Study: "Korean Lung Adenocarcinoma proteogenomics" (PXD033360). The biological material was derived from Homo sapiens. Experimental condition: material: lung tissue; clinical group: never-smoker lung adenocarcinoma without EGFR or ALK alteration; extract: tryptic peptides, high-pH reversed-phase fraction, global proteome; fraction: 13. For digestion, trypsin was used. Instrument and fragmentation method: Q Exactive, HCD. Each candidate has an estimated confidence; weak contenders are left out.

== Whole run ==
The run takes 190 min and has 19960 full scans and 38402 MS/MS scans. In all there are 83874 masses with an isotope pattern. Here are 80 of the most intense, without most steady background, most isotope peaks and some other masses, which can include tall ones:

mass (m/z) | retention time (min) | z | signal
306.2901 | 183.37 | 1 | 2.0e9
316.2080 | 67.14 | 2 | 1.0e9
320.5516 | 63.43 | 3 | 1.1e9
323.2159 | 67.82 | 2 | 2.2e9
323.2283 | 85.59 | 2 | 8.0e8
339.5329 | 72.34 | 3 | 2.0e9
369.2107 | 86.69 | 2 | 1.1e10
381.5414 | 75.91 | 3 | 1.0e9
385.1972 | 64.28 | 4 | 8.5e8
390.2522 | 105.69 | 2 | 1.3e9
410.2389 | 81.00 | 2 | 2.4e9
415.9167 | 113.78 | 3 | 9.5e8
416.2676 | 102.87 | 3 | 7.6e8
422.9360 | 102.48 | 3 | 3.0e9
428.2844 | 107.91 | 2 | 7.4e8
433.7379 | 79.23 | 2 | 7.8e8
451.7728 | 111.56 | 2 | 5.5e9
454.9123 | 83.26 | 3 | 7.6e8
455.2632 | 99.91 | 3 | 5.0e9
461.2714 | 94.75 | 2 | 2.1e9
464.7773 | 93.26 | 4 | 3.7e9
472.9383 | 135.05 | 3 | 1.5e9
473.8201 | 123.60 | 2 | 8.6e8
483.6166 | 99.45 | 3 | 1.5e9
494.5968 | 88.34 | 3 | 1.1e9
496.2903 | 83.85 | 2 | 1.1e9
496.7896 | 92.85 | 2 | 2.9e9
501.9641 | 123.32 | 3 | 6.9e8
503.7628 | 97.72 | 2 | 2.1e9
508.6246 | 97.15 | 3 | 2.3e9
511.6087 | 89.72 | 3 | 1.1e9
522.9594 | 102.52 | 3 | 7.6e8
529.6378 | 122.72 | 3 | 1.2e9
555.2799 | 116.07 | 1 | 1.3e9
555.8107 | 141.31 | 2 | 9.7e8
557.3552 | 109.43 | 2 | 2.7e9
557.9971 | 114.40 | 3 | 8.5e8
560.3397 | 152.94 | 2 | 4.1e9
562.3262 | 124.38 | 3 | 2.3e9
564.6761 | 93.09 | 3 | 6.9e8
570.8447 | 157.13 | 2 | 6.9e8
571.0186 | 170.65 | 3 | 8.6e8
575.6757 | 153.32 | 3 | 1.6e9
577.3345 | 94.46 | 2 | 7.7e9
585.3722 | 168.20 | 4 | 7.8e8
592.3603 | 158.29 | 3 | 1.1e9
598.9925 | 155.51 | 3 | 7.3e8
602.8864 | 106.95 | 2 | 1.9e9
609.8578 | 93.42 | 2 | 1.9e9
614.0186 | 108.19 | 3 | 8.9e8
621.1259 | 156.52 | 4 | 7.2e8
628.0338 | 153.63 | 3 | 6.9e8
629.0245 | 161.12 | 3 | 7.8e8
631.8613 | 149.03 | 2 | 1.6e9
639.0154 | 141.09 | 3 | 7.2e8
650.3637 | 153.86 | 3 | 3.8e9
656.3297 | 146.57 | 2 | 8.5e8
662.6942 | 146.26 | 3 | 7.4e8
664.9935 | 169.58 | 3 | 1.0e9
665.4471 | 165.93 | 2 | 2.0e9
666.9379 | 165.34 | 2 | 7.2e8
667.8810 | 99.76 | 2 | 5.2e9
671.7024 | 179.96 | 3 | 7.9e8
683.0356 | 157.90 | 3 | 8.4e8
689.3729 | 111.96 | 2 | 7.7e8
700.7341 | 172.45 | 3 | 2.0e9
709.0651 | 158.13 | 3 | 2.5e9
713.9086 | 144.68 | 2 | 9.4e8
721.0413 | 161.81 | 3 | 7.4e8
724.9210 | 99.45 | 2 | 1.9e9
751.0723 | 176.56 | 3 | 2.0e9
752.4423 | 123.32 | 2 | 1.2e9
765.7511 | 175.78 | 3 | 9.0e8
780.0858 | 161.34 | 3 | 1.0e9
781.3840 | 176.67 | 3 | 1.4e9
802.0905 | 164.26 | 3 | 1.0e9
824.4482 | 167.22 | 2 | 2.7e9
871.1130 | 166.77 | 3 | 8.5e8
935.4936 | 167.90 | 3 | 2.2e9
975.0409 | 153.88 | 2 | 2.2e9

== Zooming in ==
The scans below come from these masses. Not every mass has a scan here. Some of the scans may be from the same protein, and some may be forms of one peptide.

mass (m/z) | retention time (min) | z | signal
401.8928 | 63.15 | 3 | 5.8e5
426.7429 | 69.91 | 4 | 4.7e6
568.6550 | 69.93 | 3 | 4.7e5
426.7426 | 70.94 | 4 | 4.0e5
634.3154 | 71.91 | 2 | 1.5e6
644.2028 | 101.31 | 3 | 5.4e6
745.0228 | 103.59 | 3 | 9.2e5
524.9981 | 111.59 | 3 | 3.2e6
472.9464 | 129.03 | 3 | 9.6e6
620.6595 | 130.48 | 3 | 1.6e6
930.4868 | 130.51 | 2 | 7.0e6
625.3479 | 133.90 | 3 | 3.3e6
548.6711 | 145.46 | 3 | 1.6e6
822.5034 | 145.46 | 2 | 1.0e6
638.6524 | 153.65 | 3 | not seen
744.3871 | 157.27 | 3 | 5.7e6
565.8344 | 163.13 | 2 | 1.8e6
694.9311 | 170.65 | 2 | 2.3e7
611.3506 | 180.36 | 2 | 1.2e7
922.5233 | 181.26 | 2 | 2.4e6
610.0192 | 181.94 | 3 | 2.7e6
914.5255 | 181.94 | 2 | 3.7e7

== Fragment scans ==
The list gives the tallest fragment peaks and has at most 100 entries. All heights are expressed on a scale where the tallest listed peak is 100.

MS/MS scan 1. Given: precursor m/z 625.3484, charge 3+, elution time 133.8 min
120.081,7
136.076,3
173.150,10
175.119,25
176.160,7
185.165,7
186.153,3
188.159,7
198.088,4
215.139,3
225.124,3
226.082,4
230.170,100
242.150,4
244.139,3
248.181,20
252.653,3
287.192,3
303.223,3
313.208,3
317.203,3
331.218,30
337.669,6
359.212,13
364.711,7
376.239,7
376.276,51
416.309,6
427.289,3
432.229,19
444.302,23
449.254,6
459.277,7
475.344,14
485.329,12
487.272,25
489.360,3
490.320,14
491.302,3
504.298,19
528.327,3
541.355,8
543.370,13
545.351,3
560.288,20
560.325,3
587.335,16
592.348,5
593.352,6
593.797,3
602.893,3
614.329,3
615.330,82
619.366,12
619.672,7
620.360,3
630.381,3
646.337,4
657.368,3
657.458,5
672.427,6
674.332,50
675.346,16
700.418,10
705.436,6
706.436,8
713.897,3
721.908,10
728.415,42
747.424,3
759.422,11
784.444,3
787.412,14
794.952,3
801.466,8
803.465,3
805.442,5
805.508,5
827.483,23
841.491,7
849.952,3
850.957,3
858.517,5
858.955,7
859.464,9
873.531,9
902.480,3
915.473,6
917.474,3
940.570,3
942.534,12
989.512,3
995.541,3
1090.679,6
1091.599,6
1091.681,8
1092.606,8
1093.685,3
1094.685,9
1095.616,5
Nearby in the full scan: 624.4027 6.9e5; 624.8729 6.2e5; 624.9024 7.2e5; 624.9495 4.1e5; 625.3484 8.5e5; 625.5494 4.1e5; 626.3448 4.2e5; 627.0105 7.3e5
Matches:
1. (tmt)-SDQNLQTALELTRR: firm, 99%
Assignments:
* 175.119 = y1
* 230.170 = intact tag
* 313.208 = y2-H2O
* 317.203 = b1
* 331.218 = y2
* 432.229 = b2
* 528.327 = y4-NH3
* 545.351 = y4
* 560.288 = b3
* 592.348 = y10-NH3(2+)
* 619.672 = precursor-NH3(3+)
* 646.337 = a4
* 657.368 = y5-NH3
* 674.332 = b4
* 721.908 = y12(2+)
* 759.422 = a5
* 787.412 = b5
* 841.491 = y7-NH3
* 858.517 = y7
* 915.473 = b6
* 942.534 = y8-NH3

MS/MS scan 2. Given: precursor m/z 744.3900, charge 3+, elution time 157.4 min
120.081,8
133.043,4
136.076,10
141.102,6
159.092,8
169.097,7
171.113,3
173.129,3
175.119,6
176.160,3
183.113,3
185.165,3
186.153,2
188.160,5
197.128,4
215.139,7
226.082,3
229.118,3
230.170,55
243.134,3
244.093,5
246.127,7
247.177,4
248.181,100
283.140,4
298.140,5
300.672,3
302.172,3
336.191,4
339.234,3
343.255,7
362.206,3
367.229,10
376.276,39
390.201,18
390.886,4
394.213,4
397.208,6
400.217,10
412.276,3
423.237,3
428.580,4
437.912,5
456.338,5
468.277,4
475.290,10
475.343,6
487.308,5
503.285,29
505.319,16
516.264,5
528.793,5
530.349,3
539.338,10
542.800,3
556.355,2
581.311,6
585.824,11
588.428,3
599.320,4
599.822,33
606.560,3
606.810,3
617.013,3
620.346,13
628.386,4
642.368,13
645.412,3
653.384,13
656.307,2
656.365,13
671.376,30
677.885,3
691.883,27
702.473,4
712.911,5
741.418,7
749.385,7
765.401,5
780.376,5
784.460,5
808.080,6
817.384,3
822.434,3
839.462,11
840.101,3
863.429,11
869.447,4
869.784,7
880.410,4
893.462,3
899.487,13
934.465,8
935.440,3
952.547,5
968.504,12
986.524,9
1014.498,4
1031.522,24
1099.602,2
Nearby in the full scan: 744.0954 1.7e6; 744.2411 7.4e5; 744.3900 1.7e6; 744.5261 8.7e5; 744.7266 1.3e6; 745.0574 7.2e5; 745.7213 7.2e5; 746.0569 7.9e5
Matches:
1. (tmt)-C(cam)IPALDSLTPANEDQ(deam)K(tmt): firm, 99%
Assignments:
* 133.043 = imm. C(cam)
* 230.170 = intact tag
* 283.140 = int PAN
* 302.172 = int SLT
* 362.206 = a1
* 376.276 = y1
* 390.201 = b1
* 397.208 = int PALD
* 475.290 = a2
* 487.308 = y2-H2O
* 503.285 = b2
* 505.319 = y2
* 516.264 = y7(2+)
* 620.346 = y3
* 671.376 = b4
* 749.385 = y4
* 784.460 = b5
* 863.429 = y5
* 899.487 = b6
* 934.465 = y6
* 968.504 = b7-H2O
* 986.524 = b7
* 1014.498 = y7-NH3
* 1031.522 = y7
* 1099.602 = b8

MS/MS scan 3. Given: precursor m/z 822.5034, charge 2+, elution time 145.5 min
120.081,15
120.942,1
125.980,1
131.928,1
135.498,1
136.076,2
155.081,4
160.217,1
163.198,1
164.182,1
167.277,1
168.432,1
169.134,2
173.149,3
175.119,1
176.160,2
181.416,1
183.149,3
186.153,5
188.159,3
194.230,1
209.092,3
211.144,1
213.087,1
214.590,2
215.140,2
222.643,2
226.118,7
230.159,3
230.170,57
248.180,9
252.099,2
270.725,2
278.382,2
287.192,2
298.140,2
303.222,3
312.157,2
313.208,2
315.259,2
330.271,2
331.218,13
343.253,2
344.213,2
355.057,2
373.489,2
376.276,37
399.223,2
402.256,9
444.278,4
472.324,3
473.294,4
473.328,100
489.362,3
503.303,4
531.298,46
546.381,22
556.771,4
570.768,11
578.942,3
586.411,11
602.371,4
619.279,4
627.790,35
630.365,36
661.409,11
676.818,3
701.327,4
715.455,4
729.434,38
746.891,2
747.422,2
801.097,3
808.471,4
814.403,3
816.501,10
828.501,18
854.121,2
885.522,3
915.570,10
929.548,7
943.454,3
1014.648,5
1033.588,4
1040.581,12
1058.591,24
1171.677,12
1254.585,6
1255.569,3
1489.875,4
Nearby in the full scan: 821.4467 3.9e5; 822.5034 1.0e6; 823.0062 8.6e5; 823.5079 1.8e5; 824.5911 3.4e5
Matches:
1. (tmt)-TAEVVVTEIPK(tmt): firm, 99%
Assignments:
* 183.149 = int IP-CO
* 211.144 = int IP
* 230.170 = intact tag
* 303.222 = a1
* 331.218 = b1
* 376.276 = y1
* 399.223 = int AEVV
* 402.256 = b2
* 473.328 = y2
* 503.303 = a3
* 531.298 = b3
* 586.411 = y3
* 602.371 = a4
* 630.365 = b4
* 715.455 = y4
* 729.434 = b5
* 816.501 = y5
* 828.501 = b6
* 915.570 = y6
* 929.548 = b7
* 1014.648 = y7
* 1040.581 = b8-H2O
* 1058.591 = b8
* 1171.677 = b9

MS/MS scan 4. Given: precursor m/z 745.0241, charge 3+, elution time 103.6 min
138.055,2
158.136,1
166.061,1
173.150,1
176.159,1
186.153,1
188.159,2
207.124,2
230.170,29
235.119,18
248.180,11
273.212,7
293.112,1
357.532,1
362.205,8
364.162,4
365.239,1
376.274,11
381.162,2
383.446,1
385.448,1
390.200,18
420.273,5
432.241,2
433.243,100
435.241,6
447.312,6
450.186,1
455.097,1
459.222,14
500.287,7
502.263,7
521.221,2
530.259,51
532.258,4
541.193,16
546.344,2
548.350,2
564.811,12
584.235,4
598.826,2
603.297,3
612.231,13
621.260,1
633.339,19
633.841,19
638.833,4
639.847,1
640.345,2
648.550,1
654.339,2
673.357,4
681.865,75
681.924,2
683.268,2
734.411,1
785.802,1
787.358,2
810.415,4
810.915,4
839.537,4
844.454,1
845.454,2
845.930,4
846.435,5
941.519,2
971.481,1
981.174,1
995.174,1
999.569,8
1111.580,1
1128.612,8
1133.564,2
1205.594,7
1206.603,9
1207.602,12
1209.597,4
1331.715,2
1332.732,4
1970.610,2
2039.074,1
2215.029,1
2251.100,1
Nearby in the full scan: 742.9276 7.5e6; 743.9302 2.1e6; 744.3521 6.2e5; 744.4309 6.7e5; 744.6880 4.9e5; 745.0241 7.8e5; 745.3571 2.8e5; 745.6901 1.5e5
Matches: no peptide assigned

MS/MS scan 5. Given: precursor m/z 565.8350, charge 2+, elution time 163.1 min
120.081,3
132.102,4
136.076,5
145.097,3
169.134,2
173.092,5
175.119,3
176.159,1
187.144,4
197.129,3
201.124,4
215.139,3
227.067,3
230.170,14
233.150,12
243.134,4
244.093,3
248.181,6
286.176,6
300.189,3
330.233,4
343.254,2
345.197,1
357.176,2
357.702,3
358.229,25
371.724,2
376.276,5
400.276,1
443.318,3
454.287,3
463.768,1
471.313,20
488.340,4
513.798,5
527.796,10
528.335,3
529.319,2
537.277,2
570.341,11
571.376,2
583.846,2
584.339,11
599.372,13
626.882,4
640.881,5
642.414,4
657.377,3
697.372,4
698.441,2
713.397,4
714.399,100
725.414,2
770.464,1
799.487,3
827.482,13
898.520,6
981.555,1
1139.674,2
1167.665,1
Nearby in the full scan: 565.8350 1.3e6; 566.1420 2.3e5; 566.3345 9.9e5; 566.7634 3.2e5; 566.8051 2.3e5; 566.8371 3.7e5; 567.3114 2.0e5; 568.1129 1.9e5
Matches:
1. (tmt)-QLQDIATL: firm, 99%
Assignments:
* 132.102 = y1
* 145.097 = int AT-CO
* 173.092 = int AT
* 215.139 = y2-H2O
* 230.170 = intact tag
* 233.150 = y2
* 244.093 = int QD
* 286.176 = y3-H2O
* 330.233 = a1
* 357.176 = int LQD
* 358.229 = b1
* 443.318 = a2
* 454.287 = b2-NH3
* 471.313 = b2
* 571.376 = a3
* 599.372 = b3
* 697.372 = b4-NH3
* 714.399 = b4
* 799.487 = a5
* 827.482 = b5
* 898.520 = b6
* 981.555 = b7-H2O

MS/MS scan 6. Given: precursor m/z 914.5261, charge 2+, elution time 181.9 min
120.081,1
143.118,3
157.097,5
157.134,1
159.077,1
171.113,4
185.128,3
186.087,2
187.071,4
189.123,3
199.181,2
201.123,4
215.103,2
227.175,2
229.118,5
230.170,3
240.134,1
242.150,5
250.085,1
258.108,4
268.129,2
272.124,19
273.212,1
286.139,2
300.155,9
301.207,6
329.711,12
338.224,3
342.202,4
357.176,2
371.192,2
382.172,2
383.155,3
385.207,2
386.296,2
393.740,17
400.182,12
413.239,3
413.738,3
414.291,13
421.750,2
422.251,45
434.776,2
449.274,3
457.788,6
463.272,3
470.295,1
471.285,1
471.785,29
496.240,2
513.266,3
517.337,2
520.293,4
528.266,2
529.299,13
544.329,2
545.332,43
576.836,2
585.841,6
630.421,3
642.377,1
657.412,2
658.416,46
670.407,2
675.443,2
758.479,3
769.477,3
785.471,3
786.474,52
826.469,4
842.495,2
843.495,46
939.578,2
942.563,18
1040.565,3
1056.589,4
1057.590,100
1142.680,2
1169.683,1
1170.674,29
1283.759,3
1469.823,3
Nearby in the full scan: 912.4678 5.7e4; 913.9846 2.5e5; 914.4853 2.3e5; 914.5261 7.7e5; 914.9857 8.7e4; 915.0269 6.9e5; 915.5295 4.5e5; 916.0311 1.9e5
Matches:
1. (tmt)-ALMLQGVDLLADAVAV: firm, 99%
Assignments:
* 157.097 = int GV
* 157.134 = int LA-CO
* 159.077 = int AD-CO
* 171.113 = y2-H2O
* 185.128 = int LA
* 186.087 = int QG
* 187.071 = int AD
* 189.123 = y2
* 199.181 = int LL-CO
* 201.123 = int DL-CO
* 215.103 = int VD
* 227.175 = int LL
* 229.118 = int DL
* 230.170 = intact tag
* 242.150 = int LQ
* 258.108 = int ADA
* 272.124 = int GVD
* 273.212 = a1
* 286.139 = int DAV
* 300.155 = int LAD
* 301.207 = b1
* 342.202 = int DLL
* 357.176 = int ADAV
* 371.192 = int LADA
* 385.207 = int GVDL
* 386.296 = a2
* 400.182 = int QGVD
* 413.239 = int DLLA
* 414.291 = b2
* 517.337 = a3
* 545.332 = b3
* 630.421 = a4
* 658.416 = b4
* 758.479 = a5
* 786.474 = b5
* 826.469 = b6-NH3
* 843.495 = b6
* 942.563 = b7
* 1040.565 = b8-NH3
* 1057.590 = b8
* 1142.680 = a9
* 1170.674 = b9
* 1283.759 = b10
* 1469.823 = b12

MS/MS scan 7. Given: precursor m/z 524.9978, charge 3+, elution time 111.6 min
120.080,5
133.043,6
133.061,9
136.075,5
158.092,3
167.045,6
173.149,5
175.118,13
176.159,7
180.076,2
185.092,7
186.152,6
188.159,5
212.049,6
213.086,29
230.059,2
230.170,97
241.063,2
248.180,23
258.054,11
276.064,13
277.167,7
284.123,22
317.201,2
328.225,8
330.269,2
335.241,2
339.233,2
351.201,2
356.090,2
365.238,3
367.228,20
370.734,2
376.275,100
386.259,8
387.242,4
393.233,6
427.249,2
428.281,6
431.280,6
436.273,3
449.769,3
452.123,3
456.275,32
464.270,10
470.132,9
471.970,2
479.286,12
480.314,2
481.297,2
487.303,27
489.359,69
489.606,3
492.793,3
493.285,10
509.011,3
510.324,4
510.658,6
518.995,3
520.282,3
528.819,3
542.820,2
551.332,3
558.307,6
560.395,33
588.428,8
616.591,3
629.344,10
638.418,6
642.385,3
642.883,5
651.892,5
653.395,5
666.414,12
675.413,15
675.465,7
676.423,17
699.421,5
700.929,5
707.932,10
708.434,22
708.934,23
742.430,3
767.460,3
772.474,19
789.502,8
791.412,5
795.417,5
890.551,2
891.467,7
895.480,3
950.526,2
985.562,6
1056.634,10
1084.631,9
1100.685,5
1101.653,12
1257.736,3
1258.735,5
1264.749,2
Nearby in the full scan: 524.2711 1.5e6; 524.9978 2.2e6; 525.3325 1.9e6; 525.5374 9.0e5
Matches:
1. (tmt)-SRPLTNSVK(tmt)L: firm, 99%
Assignments:
* 230.170 = intact tag
* 277.167 = b3-NH3(2+)
* 317.201 = b1
* 449.769 = b6(2+)
* 456.275 = b2-NH3
* 489.359 = y2
* 493.285 = b7(2+)
* 518.995 = precursor-H2O(3+)
* 542.820 = b8(2+)
* 588.428 = y3
* 666.414 = b4-NH3
* 675.465 = y4
* 767.460 = b5-NH3
* 772.474 = y5-NH3
* 789.502 = y5
* 890.551 = y6
* 985.562 = b7
* 1056.634 = a8
* 1084.631 = b8
* 1100.685 = y8

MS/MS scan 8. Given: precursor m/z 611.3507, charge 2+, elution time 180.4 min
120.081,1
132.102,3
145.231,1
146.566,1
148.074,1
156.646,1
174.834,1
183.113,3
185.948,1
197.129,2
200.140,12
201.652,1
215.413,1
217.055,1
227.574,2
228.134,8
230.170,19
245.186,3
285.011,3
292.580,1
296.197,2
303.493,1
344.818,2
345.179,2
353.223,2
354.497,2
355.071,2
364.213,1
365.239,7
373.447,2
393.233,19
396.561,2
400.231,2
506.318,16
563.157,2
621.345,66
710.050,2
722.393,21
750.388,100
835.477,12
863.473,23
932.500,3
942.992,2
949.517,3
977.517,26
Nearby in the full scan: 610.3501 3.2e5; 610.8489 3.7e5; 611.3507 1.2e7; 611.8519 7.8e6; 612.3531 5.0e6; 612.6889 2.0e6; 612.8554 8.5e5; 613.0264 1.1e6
Matches:
1. (tmt)-YLDEINLL: firm, 99%
Assignments:
* 132.102 = y1
* 200.140 = int IN-CO
* 228.134 = int IN
* 230.170 = intact tag
* 245.186 = y2
* 365.239 = a1
* 393.233 = b1
* 506.318 = b2
* 621.345 = b3
* 722.393 = a4
* 750.388 = b4
* 835.477 = a5
* 863.473 = b5
* 949.517 = a6
* 977.517 = b6

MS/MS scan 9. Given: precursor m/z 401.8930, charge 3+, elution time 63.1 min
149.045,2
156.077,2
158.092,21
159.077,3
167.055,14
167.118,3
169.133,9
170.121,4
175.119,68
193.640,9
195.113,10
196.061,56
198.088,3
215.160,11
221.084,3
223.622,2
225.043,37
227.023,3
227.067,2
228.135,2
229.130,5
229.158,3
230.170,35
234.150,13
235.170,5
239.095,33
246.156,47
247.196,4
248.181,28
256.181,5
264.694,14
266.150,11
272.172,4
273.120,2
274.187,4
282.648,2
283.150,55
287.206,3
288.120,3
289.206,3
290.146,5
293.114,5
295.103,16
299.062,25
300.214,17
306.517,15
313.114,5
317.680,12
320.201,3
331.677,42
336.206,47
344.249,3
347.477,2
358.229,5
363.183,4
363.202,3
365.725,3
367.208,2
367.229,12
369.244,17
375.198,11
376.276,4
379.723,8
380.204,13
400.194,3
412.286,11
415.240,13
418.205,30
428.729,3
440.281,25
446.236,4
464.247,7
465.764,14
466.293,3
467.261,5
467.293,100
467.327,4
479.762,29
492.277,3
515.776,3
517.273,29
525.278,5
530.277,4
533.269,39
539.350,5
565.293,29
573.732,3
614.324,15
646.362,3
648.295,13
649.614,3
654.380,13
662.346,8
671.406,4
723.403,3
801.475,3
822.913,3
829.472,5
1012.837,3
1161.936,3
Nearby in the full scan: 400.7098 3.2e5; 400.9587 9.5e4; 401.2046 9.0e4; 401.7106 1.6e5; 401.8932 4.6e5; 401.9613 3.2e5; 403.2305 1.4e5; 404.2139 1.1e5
Matches:
1. (tmt)-RAVDSAEAR: firm, 99%
Assignments:
* 158.092 = y1-NH3
* 175.119 = y1
* 193.640 = b1(2+)
* 223.622 = y4(2+)
* 229.130 = y2-NH3
* 229.158 = b2(2+)
* 230.170 = intact tag
* 246.156 = y2
* 288.120 = int SAE
* 336.206 = b4(2+)
* 375.198 = y3
* 379.723 = b5(2+)
* 415.240 = b6(2+)
* 440.281 = b2-NH3
* 446.236 = y4
* 479.762 = b7(2+)
* 533.269 = y5
* 539.350 = b3-NH3
* 648.295 = y6
* 654.380 = b4-NH3
* 671.406 = b4
* 801.475 = a6
* 829.472 = b6

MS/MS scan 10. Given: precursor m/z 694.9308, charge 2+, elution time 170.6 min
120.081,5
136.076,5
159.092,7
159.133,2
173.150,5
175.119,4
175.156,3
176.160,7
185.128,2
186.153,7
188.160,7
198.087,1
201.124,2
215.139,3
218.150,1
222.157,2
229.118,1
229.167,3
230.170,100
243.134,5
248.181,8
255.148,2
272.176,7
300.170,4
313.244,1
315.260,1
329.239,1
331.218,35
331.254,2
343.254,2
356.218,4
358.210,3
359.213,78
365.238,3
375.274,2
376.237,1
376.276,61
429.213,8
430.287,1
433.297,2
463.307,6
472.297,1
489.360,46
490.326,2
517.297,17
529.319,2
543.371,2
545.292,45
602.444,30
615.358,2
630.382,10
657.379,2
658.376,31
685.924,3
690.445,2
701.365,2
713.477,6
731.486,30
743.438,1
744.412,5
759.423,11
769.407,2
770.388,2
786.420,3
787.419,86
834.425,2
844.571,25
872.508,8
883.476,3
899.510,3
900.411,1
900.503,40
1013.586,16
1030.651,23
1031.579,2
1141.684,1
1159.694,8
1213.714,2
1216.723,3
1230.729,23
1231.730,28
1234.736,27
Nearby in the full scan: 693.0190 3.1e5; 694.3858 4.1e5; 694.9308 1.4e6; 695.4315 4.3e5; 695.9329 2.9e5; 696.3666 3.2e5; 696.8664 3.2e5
Matches:
1. (tmt)-EWLEILK(tmt): tentative, 50%
2. (tmt)-EWIEILK(tmt): tentative, 50%
Assignments, taking the likeliest candidate:
* 159.092 = imm. W
* 215.139 = int LE-CO
* 230.170 = intact tag
* 243.134 = int LE
* 272.176 = int WL-CO
* 300.170 = int WL
* 331.218 = a1
* 356.218 = int LEI
* 359.213 = b1
* 376.276 = y1
* 429.213 = int WLE
* 489.360 = y2
* 517.297 = a2
* 545.292 = b2
* 602.444 = y3
* 630.382 = a3
* 658.376 = b3
* 685.924 = precursor-H2O(2+)
* 713.477 = y4-H2O
* 731.486 = y4
* 759.423 = a4
* 769.407 = b4-H2O
* 787.419 = b4
* 844.571 = y5
* 872.508 = a5
* 900.503 = b5
* 1013.586 = b6
* 1030.651 = y6

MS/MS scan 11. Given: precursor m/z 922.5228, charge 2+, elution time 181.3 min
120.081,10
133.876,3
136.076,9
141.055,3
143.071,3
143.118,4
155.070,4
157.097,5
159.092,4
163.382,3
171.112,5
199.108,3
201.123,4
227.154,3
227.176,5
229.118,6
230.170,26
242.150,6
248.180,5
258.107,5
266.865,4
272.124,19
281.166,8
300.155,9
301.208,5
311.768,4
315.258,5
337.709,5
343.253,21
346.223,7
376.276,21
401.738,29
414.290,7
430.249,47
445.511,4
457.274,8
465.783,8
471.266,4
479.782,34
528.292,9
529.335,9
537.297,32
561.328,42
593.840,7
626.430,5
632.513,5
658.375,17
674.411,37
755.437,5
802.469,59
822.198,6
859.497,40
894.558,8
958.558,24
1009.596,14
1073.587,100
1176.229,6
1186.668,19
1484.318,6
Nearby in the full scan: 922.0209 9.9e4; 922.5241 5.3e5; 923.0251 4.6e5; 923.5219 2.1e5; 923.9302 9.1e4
Against scan 6, the neutral mass is about 15.99 Da heavier. Shared peaks include that scan's b1 and b2. Moved by the same mass: that scan's b3 to 561.328, b4 to 674.411, b5 to 802.469, b6 to 859.497, b7 to 958.558.
Matches:
1. (tmt)-ALM(ox)LQGVDLLADAVAV: firm, 99%
Assignments:
* 157.097 = int GV
* 171.112 = y2-H2O
* 201.123 = int DL-CO
* 227.176 = int LL
* 229.118 = int DL
* 230.170 = intact tag
* 242.150 = int LQ
* 258.107 = int ADA
* 272.124 = int GVD
* 300.155 = int LAD
* 301.208 = b1
* 414.290 = b2
* 561.328 = b3
* 658.375 = y7
* 674.411 = b4
* 802.469 = b5
* 859.497 = b6
* 894.558 = b7-CH4SO
* 958.558 = b7
* 1073.587 = b8
* 1186.668 = b9

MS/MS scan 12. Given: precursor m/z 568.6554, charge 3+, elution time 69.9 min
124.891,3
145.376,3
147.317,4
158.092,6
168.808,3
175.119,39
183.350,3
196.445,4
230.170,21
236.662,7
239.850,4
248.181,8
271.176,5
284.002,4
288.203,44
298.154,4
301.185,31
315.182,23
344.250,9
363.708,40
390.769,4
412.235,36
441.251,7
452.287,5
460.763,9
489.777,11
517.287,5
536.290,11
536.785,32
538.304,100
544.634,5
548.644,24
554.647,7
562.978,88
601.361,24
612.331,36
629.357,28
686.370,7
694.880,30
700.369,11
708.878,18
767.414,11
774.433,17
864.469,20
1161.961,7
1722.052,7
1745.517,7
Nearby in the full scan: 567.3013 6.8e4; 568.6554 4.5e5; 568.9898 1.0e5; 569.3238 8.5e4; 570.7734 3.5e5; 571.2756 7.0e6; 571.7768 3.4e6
Matches:
1. (tmt)-RNEPPPPRNELR: firm, 99%
Assignments:
* 158.092 = y1-NH3
* 175.119 = y1
* 230.170 = intact tag
* 271.176 = y2-NH3
* 288.203 = y2
* 315.182 = b3(2+)
* 363.708 = b4(2+)
* 412.235 = b5(2+)
* 441.251 = y7(2+)
* 460.763 = b6(2+)
* 489.777 = y8(2+)
* 538.304 = y9(2+)
* 562.978 = precursor-NH3(3+)
* 601.361 = a3
* 612.331 = b3-NH3
* 629.357 = b3
* 700.369 = b10-NH3(2+)
* 708.878 = b10(2+)
* 767.414 = y6-NH3
* 864.469 = y7-NH3

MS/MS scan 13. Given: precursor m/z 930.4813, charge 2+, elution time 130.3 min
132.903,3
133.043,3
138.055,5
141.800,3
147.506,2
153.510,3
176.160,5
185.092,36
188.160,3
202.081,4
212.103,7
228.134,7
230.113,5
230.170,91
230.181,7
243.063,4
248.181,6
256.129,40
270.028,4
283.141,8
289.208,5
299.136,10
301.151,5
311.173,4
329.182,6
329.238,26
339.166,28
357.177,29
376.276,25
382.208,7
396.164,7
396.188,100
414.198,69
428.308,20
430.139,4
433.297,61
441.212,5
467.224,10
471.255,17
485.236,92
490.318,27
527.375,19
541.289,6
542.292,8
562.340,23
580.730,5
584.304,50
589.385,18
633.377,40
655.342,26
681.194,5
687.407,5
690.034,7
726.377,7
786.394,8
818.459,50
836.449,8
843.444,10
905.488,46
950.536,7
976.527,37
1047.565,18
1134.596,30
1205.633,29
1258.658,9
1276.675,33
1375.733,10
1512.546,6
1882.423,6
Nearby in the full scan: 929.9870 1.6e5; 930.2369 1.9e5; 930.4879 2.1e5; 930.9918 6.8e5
Matches:
1. (ac)-AAATGAVAASAASGQAEGK(tmt): good, 90%
Assignments:
* 185.092 = b2
* 212.103 = int ATG-H2O
* 228.134 = a3
* 230.113 = int ATG
* 230.170 = intact tag
* 256.129 = b3
* 301.151 = int AATG
* 329.182 = a4
* 339.166 = b4-H2O
* 357.177 = b4
* 376.276 = y1
* 396.188 = b5-H2O
* 414.198 = b5
* 433.297 = y2
* 467.224 = b6-H2O
* 485.236 = b6
* 562.340 = y3
* 584.304 = b7
* 633.377 = y4
* 655.342 = b8
* 726.377 = b9
* 818.459 = y6
* 905.488 = y7
* 976.527 = y8
* 1047.565 = y9
* 1134.596 = y10
* 1205.633 = y11
* 1258.658 = y12-H2O
* 1276.675 = y12
* 1375.733 = y13

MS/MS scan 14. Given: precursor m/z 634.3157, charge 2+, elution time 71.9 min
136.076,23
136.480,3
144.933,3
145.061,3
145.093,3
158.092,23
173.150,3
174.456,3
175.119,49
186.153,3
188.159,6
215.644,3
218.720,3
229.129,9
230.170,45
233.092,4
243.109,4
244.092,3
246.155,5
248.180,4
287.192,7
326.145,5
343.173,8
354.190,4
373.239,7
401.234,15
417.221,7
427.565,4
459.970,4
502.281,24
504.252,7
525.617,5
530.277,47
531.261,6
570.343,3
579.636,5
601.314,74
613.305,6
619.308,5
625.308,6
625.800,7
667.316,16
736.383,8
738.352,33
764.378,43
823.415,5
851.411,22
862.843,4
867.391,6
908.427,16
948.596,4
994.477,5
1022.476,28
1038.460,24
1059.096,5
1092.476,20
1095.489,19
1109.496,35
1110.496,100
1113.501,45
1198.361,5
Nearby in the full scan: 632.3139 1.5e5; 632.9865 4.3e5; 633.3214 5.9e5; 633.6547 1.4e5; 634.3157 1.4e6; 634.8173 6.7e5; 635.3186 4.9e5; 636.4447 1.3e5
Matches:
1. (tmt)-GNEAYSGNAR: firm, 99%
Assignments:
* 136.076 = imm. Y
* 145.061 = int SG
* 158.092 = y1-NH3
* 175.119 = y1
* 229.129 = y2-NH3
* 230.170 = intact tag
* 243.109 = int GNA
* 244.092 = int NE
* 246.155 = y2
* 287.192 = b1
* 343.173 = y3-NH3
* 373.239 = a2
* 401.234 = b2
* 417.221 = y4
* 502.281 = a3
* 504.252 = y5
* 530.277 = b3
* 601.314 = b4
* 625.308 = precursor-H2O(2+)
* 625.800 = precursor-NH3(2+)
* 667.316 = y6
* 736.383 = a5
* 738.352 = y7
* 764.378 = b5
* 823.415 = a6
* 851.411 = b6
* 867.391 = y8
* 908.427 = b7
* 994.477 = a8
* 1022.476 = b8

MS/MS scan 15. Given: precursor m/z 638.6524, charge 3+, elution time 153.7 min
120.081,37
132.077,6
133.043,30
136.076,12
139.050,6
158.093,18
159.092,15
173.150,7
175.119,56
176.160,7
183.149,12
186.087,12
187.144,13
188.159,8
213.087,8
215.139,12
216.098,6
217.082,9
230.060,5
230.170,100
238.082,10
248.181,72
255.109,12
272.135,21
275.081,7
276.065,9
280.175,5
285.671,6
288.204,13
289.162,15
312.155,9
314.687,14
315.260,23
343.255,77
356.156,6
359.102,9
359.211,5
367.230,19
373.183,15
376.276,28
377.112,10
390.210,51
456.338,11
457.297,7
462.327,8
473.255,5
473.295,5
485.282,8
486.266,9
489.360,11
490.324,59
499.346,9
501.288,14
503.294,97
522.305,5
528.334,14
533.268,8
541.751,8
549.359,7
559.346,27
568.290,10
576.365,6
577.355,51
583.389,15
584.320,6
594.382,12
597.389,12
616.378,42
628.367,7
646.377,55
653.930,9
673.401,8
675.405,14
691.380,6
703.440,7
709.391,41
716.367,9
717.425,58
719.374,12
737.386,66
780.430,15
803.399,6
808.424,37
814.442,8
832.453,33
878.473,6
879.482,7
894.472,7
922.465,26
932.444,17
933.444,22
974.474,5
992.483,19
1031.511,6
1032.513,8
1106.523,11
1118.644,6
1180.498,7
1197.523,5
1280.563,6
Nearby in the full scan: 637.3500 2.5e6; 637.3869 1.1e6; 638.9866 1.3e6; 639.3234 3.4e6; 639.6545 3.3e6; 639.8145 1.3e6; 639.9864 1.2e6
Matches:
1. (tmt)-LFSC(cam)ANC(cam)DTILTNR: firm, 99%
Assignments:
* 120.081 = imm. F
* 133.043 = imm. C(cam)
* 158.093 = y1-NH3
* 175.119 = y1
* 186.087 = int AN
* 187.144 = int TI-CO
* 215.139 = int TI
* 216.098 = int TN
* 217.082 = int DT
* 230.170 = intact tag
* 272.135 = y2-NH3
* 275.081 = int NC(cam)
* 276.065 = int C(cam)D
* 289.162 = y2
* 315.260 = a1
* 343.255 = b1
* 359.102 = int C(cam)DT-H2O
* 373.183 = y3-NH3
* 377.112 = int C(cam)DT
* 390.210 = y3
* 462.327 = a2
* 485.282 = y4-H2O
* 486.266 = y4-NH3
* 490.324 = b2
* 503.294 = y4
* 549.359 = a3
* 559.346 = b3-H2O
* 577.355 = b3
* 616.378 = y5
* 709.391 = a4
* 717.425 = y6
* 719.374 = b4-H2O
* 737.386 = b4
* 780.430 = a5
* 808.424 = b5
* 814.442 = y7-H2O
* 832.453 = y7
* 894.472 = a6
* 922.465 = b6
* 974.474 = y8-H2O
* 992.483 = y8
* 1106.523 = y9
* 1180.498 = b8-NH3
* 1197.523 = b8
* 1280.563 = b9-H2O

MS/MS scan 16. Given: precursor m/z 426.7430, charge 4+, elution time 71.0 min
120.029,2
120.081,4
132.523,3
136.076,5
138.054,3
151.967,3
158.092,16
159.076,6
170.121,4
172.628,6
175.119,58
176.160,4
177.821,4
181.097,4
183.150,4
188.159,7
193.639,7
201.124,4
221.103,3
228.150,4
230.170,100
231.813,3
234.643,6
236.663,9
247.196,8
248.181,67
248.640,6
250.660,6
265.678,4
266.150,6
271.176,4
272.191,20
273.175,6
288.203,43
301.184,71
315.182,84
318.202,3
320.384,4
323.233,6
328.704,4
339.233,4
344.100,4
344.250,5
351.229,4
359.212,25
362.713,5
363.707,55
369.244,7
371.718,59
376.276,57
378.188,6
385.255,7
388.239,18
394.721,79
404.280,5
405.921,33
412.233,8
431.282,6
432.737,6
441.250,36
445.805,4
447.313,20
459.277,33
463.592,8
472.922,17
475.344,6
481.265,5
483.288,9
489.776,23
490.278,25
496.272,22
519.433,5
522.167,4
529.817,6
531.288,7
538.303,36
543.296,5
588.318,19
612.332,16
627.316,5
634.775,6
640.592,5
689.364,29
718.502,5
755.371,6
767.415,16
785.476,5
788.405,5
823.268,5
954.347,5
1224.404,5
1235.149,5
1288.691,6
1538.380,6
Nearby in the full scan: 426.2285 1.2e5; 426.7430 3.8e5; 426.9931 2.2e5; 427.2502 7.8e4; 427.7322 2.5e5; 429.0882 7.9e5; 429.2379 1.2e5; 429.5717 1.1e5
Same neutral mass as scan 12, in a different charge state. Shared peaks include that scan's b3(2+), b4(2+), b5(2+), y1, y2, y7(2+), y8(2+) and y9(2+).
Matches:
1. (tmt)-RNEPPPPRNELR: firm, 99%
Assignments:
* 158.092 = y1-NH3
* 175.119 = y1
* 193.639 = b1(2+)
* 230.170 = intact tag
* 250.660 = b2(2+)
* 266.150 = y4(2+)
* 271.176 = y2-NH3
* 288.203 = y2
* 315.182 = b3(2+)
* 363.707 = b4(2+)
* 412.233 = b5(2+)
* 432.737 = y7-NH3(2+)
* 441.250 = y7(2+)
* 472.922 = b10(3+)
* 481.265 = y8-NH3(2+)
* 483.288 = b2-NH3
* 489.776 = y8(2+)
* 490.278 = y8(2+) isotope
* 531.288 = y4
* 538.303 = y9(2+)
* 612.332 = b3-NH3
* 767.415 = y6-NH3

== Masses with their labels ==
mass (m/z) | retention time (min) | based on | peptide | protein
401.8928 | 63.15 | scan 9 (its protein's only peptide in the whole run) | (tmt)-RAVDSAEAR | IFT27 (rests on one peptide)
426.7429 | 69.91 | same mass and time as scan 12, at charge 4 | (tmt)-RNEPPPPRNELR | SLTM
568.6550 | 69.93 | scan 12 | (tmt)-RNEPPPPRNELR | SLTM
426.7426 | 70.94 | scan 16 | (tmt)-RNEPPPPRNELR | SLTM
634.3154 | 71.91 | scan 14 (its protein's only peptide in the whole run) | (tmt)-GNEAYSGNAR | ARHGAP21 (rests on one peptide)
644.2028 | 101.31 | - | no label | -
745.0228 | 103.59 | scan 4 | no label | -
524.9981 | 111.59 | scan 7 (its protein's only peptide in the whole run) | (tmt)-SRPLTNSVK(tmt)L | TTC19 (rests on one peptide)
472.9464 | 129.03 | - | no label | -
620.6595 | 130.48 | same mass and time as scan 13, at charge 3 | (ac)-AAATGAVAASAASGQAEGK(tmt) | SLTM
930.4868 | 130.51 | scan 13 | (ac)-AAATGAVAASAASGQAEGK(tmt) | SLTM
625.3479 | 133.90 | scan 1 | (tmt)-SDQNLQTALELTRR | IPO7
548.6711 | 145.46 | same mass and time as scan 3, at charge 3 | (tmt)-TAEVVVTEIPK(tmt) | HSPD1
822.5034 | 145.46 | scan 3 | (tmt)-TAEVVVTEIPK(tmt) | HSPD1
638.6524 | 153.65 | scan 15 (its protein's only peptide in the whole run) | (tmt)-LFSC(cam)ANC(cam)DTILTNR | YPEL5 (rests on one peptide)
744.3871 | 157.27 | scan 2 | (tmt)-C(cam)IPALDSLTPANEDQ(deam)K(tmt) | HSPD1
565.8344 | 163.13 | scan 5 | (tmt)-QLQDIATL | IPO7
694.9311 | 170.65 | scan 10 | (tmt)-EWLEILK(tmt) (I or L uncertain) | IPO7 (or a close relative)
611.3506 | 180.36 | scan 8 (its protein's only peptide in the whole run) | (tmt)-YLDEINLL | GNA15 (rests on one peptide)
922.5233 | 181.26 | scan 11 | (tmt)-ALM(ox)LQGVDLLADAVAV | HSPD1
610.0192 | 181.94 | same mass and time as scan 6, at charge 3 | (tmt)-ALMLQGVDLLADAVAV | HSPD1
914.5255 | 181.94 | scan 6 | (tmt)-ALMLQGVDLLADAVAV | HSPD1

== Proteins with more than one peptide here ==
- Scans 1, 5 and 10: 3 peptides of Importin-7 (IPO7, O95373). These scans cover residues 227-233, 490-503 and 991-998 of its 1038 residues. 1 of the peptides could also come from a close relative.
- Scans 2, 3, 6 and 11: 3 peptides of 60 kDa heat shock protein, mitochondrial (HSPD1, P10809). These scans cover residues 38-53, 447-462 and 541-551 of its 573 residues.
- Scans 12, 13 and 16: 2 peptides of SAFB-like transcription modulator (SLTM, Q9NWH9). These scans cover residues 2-20 and 828-839 of its 1034 residues.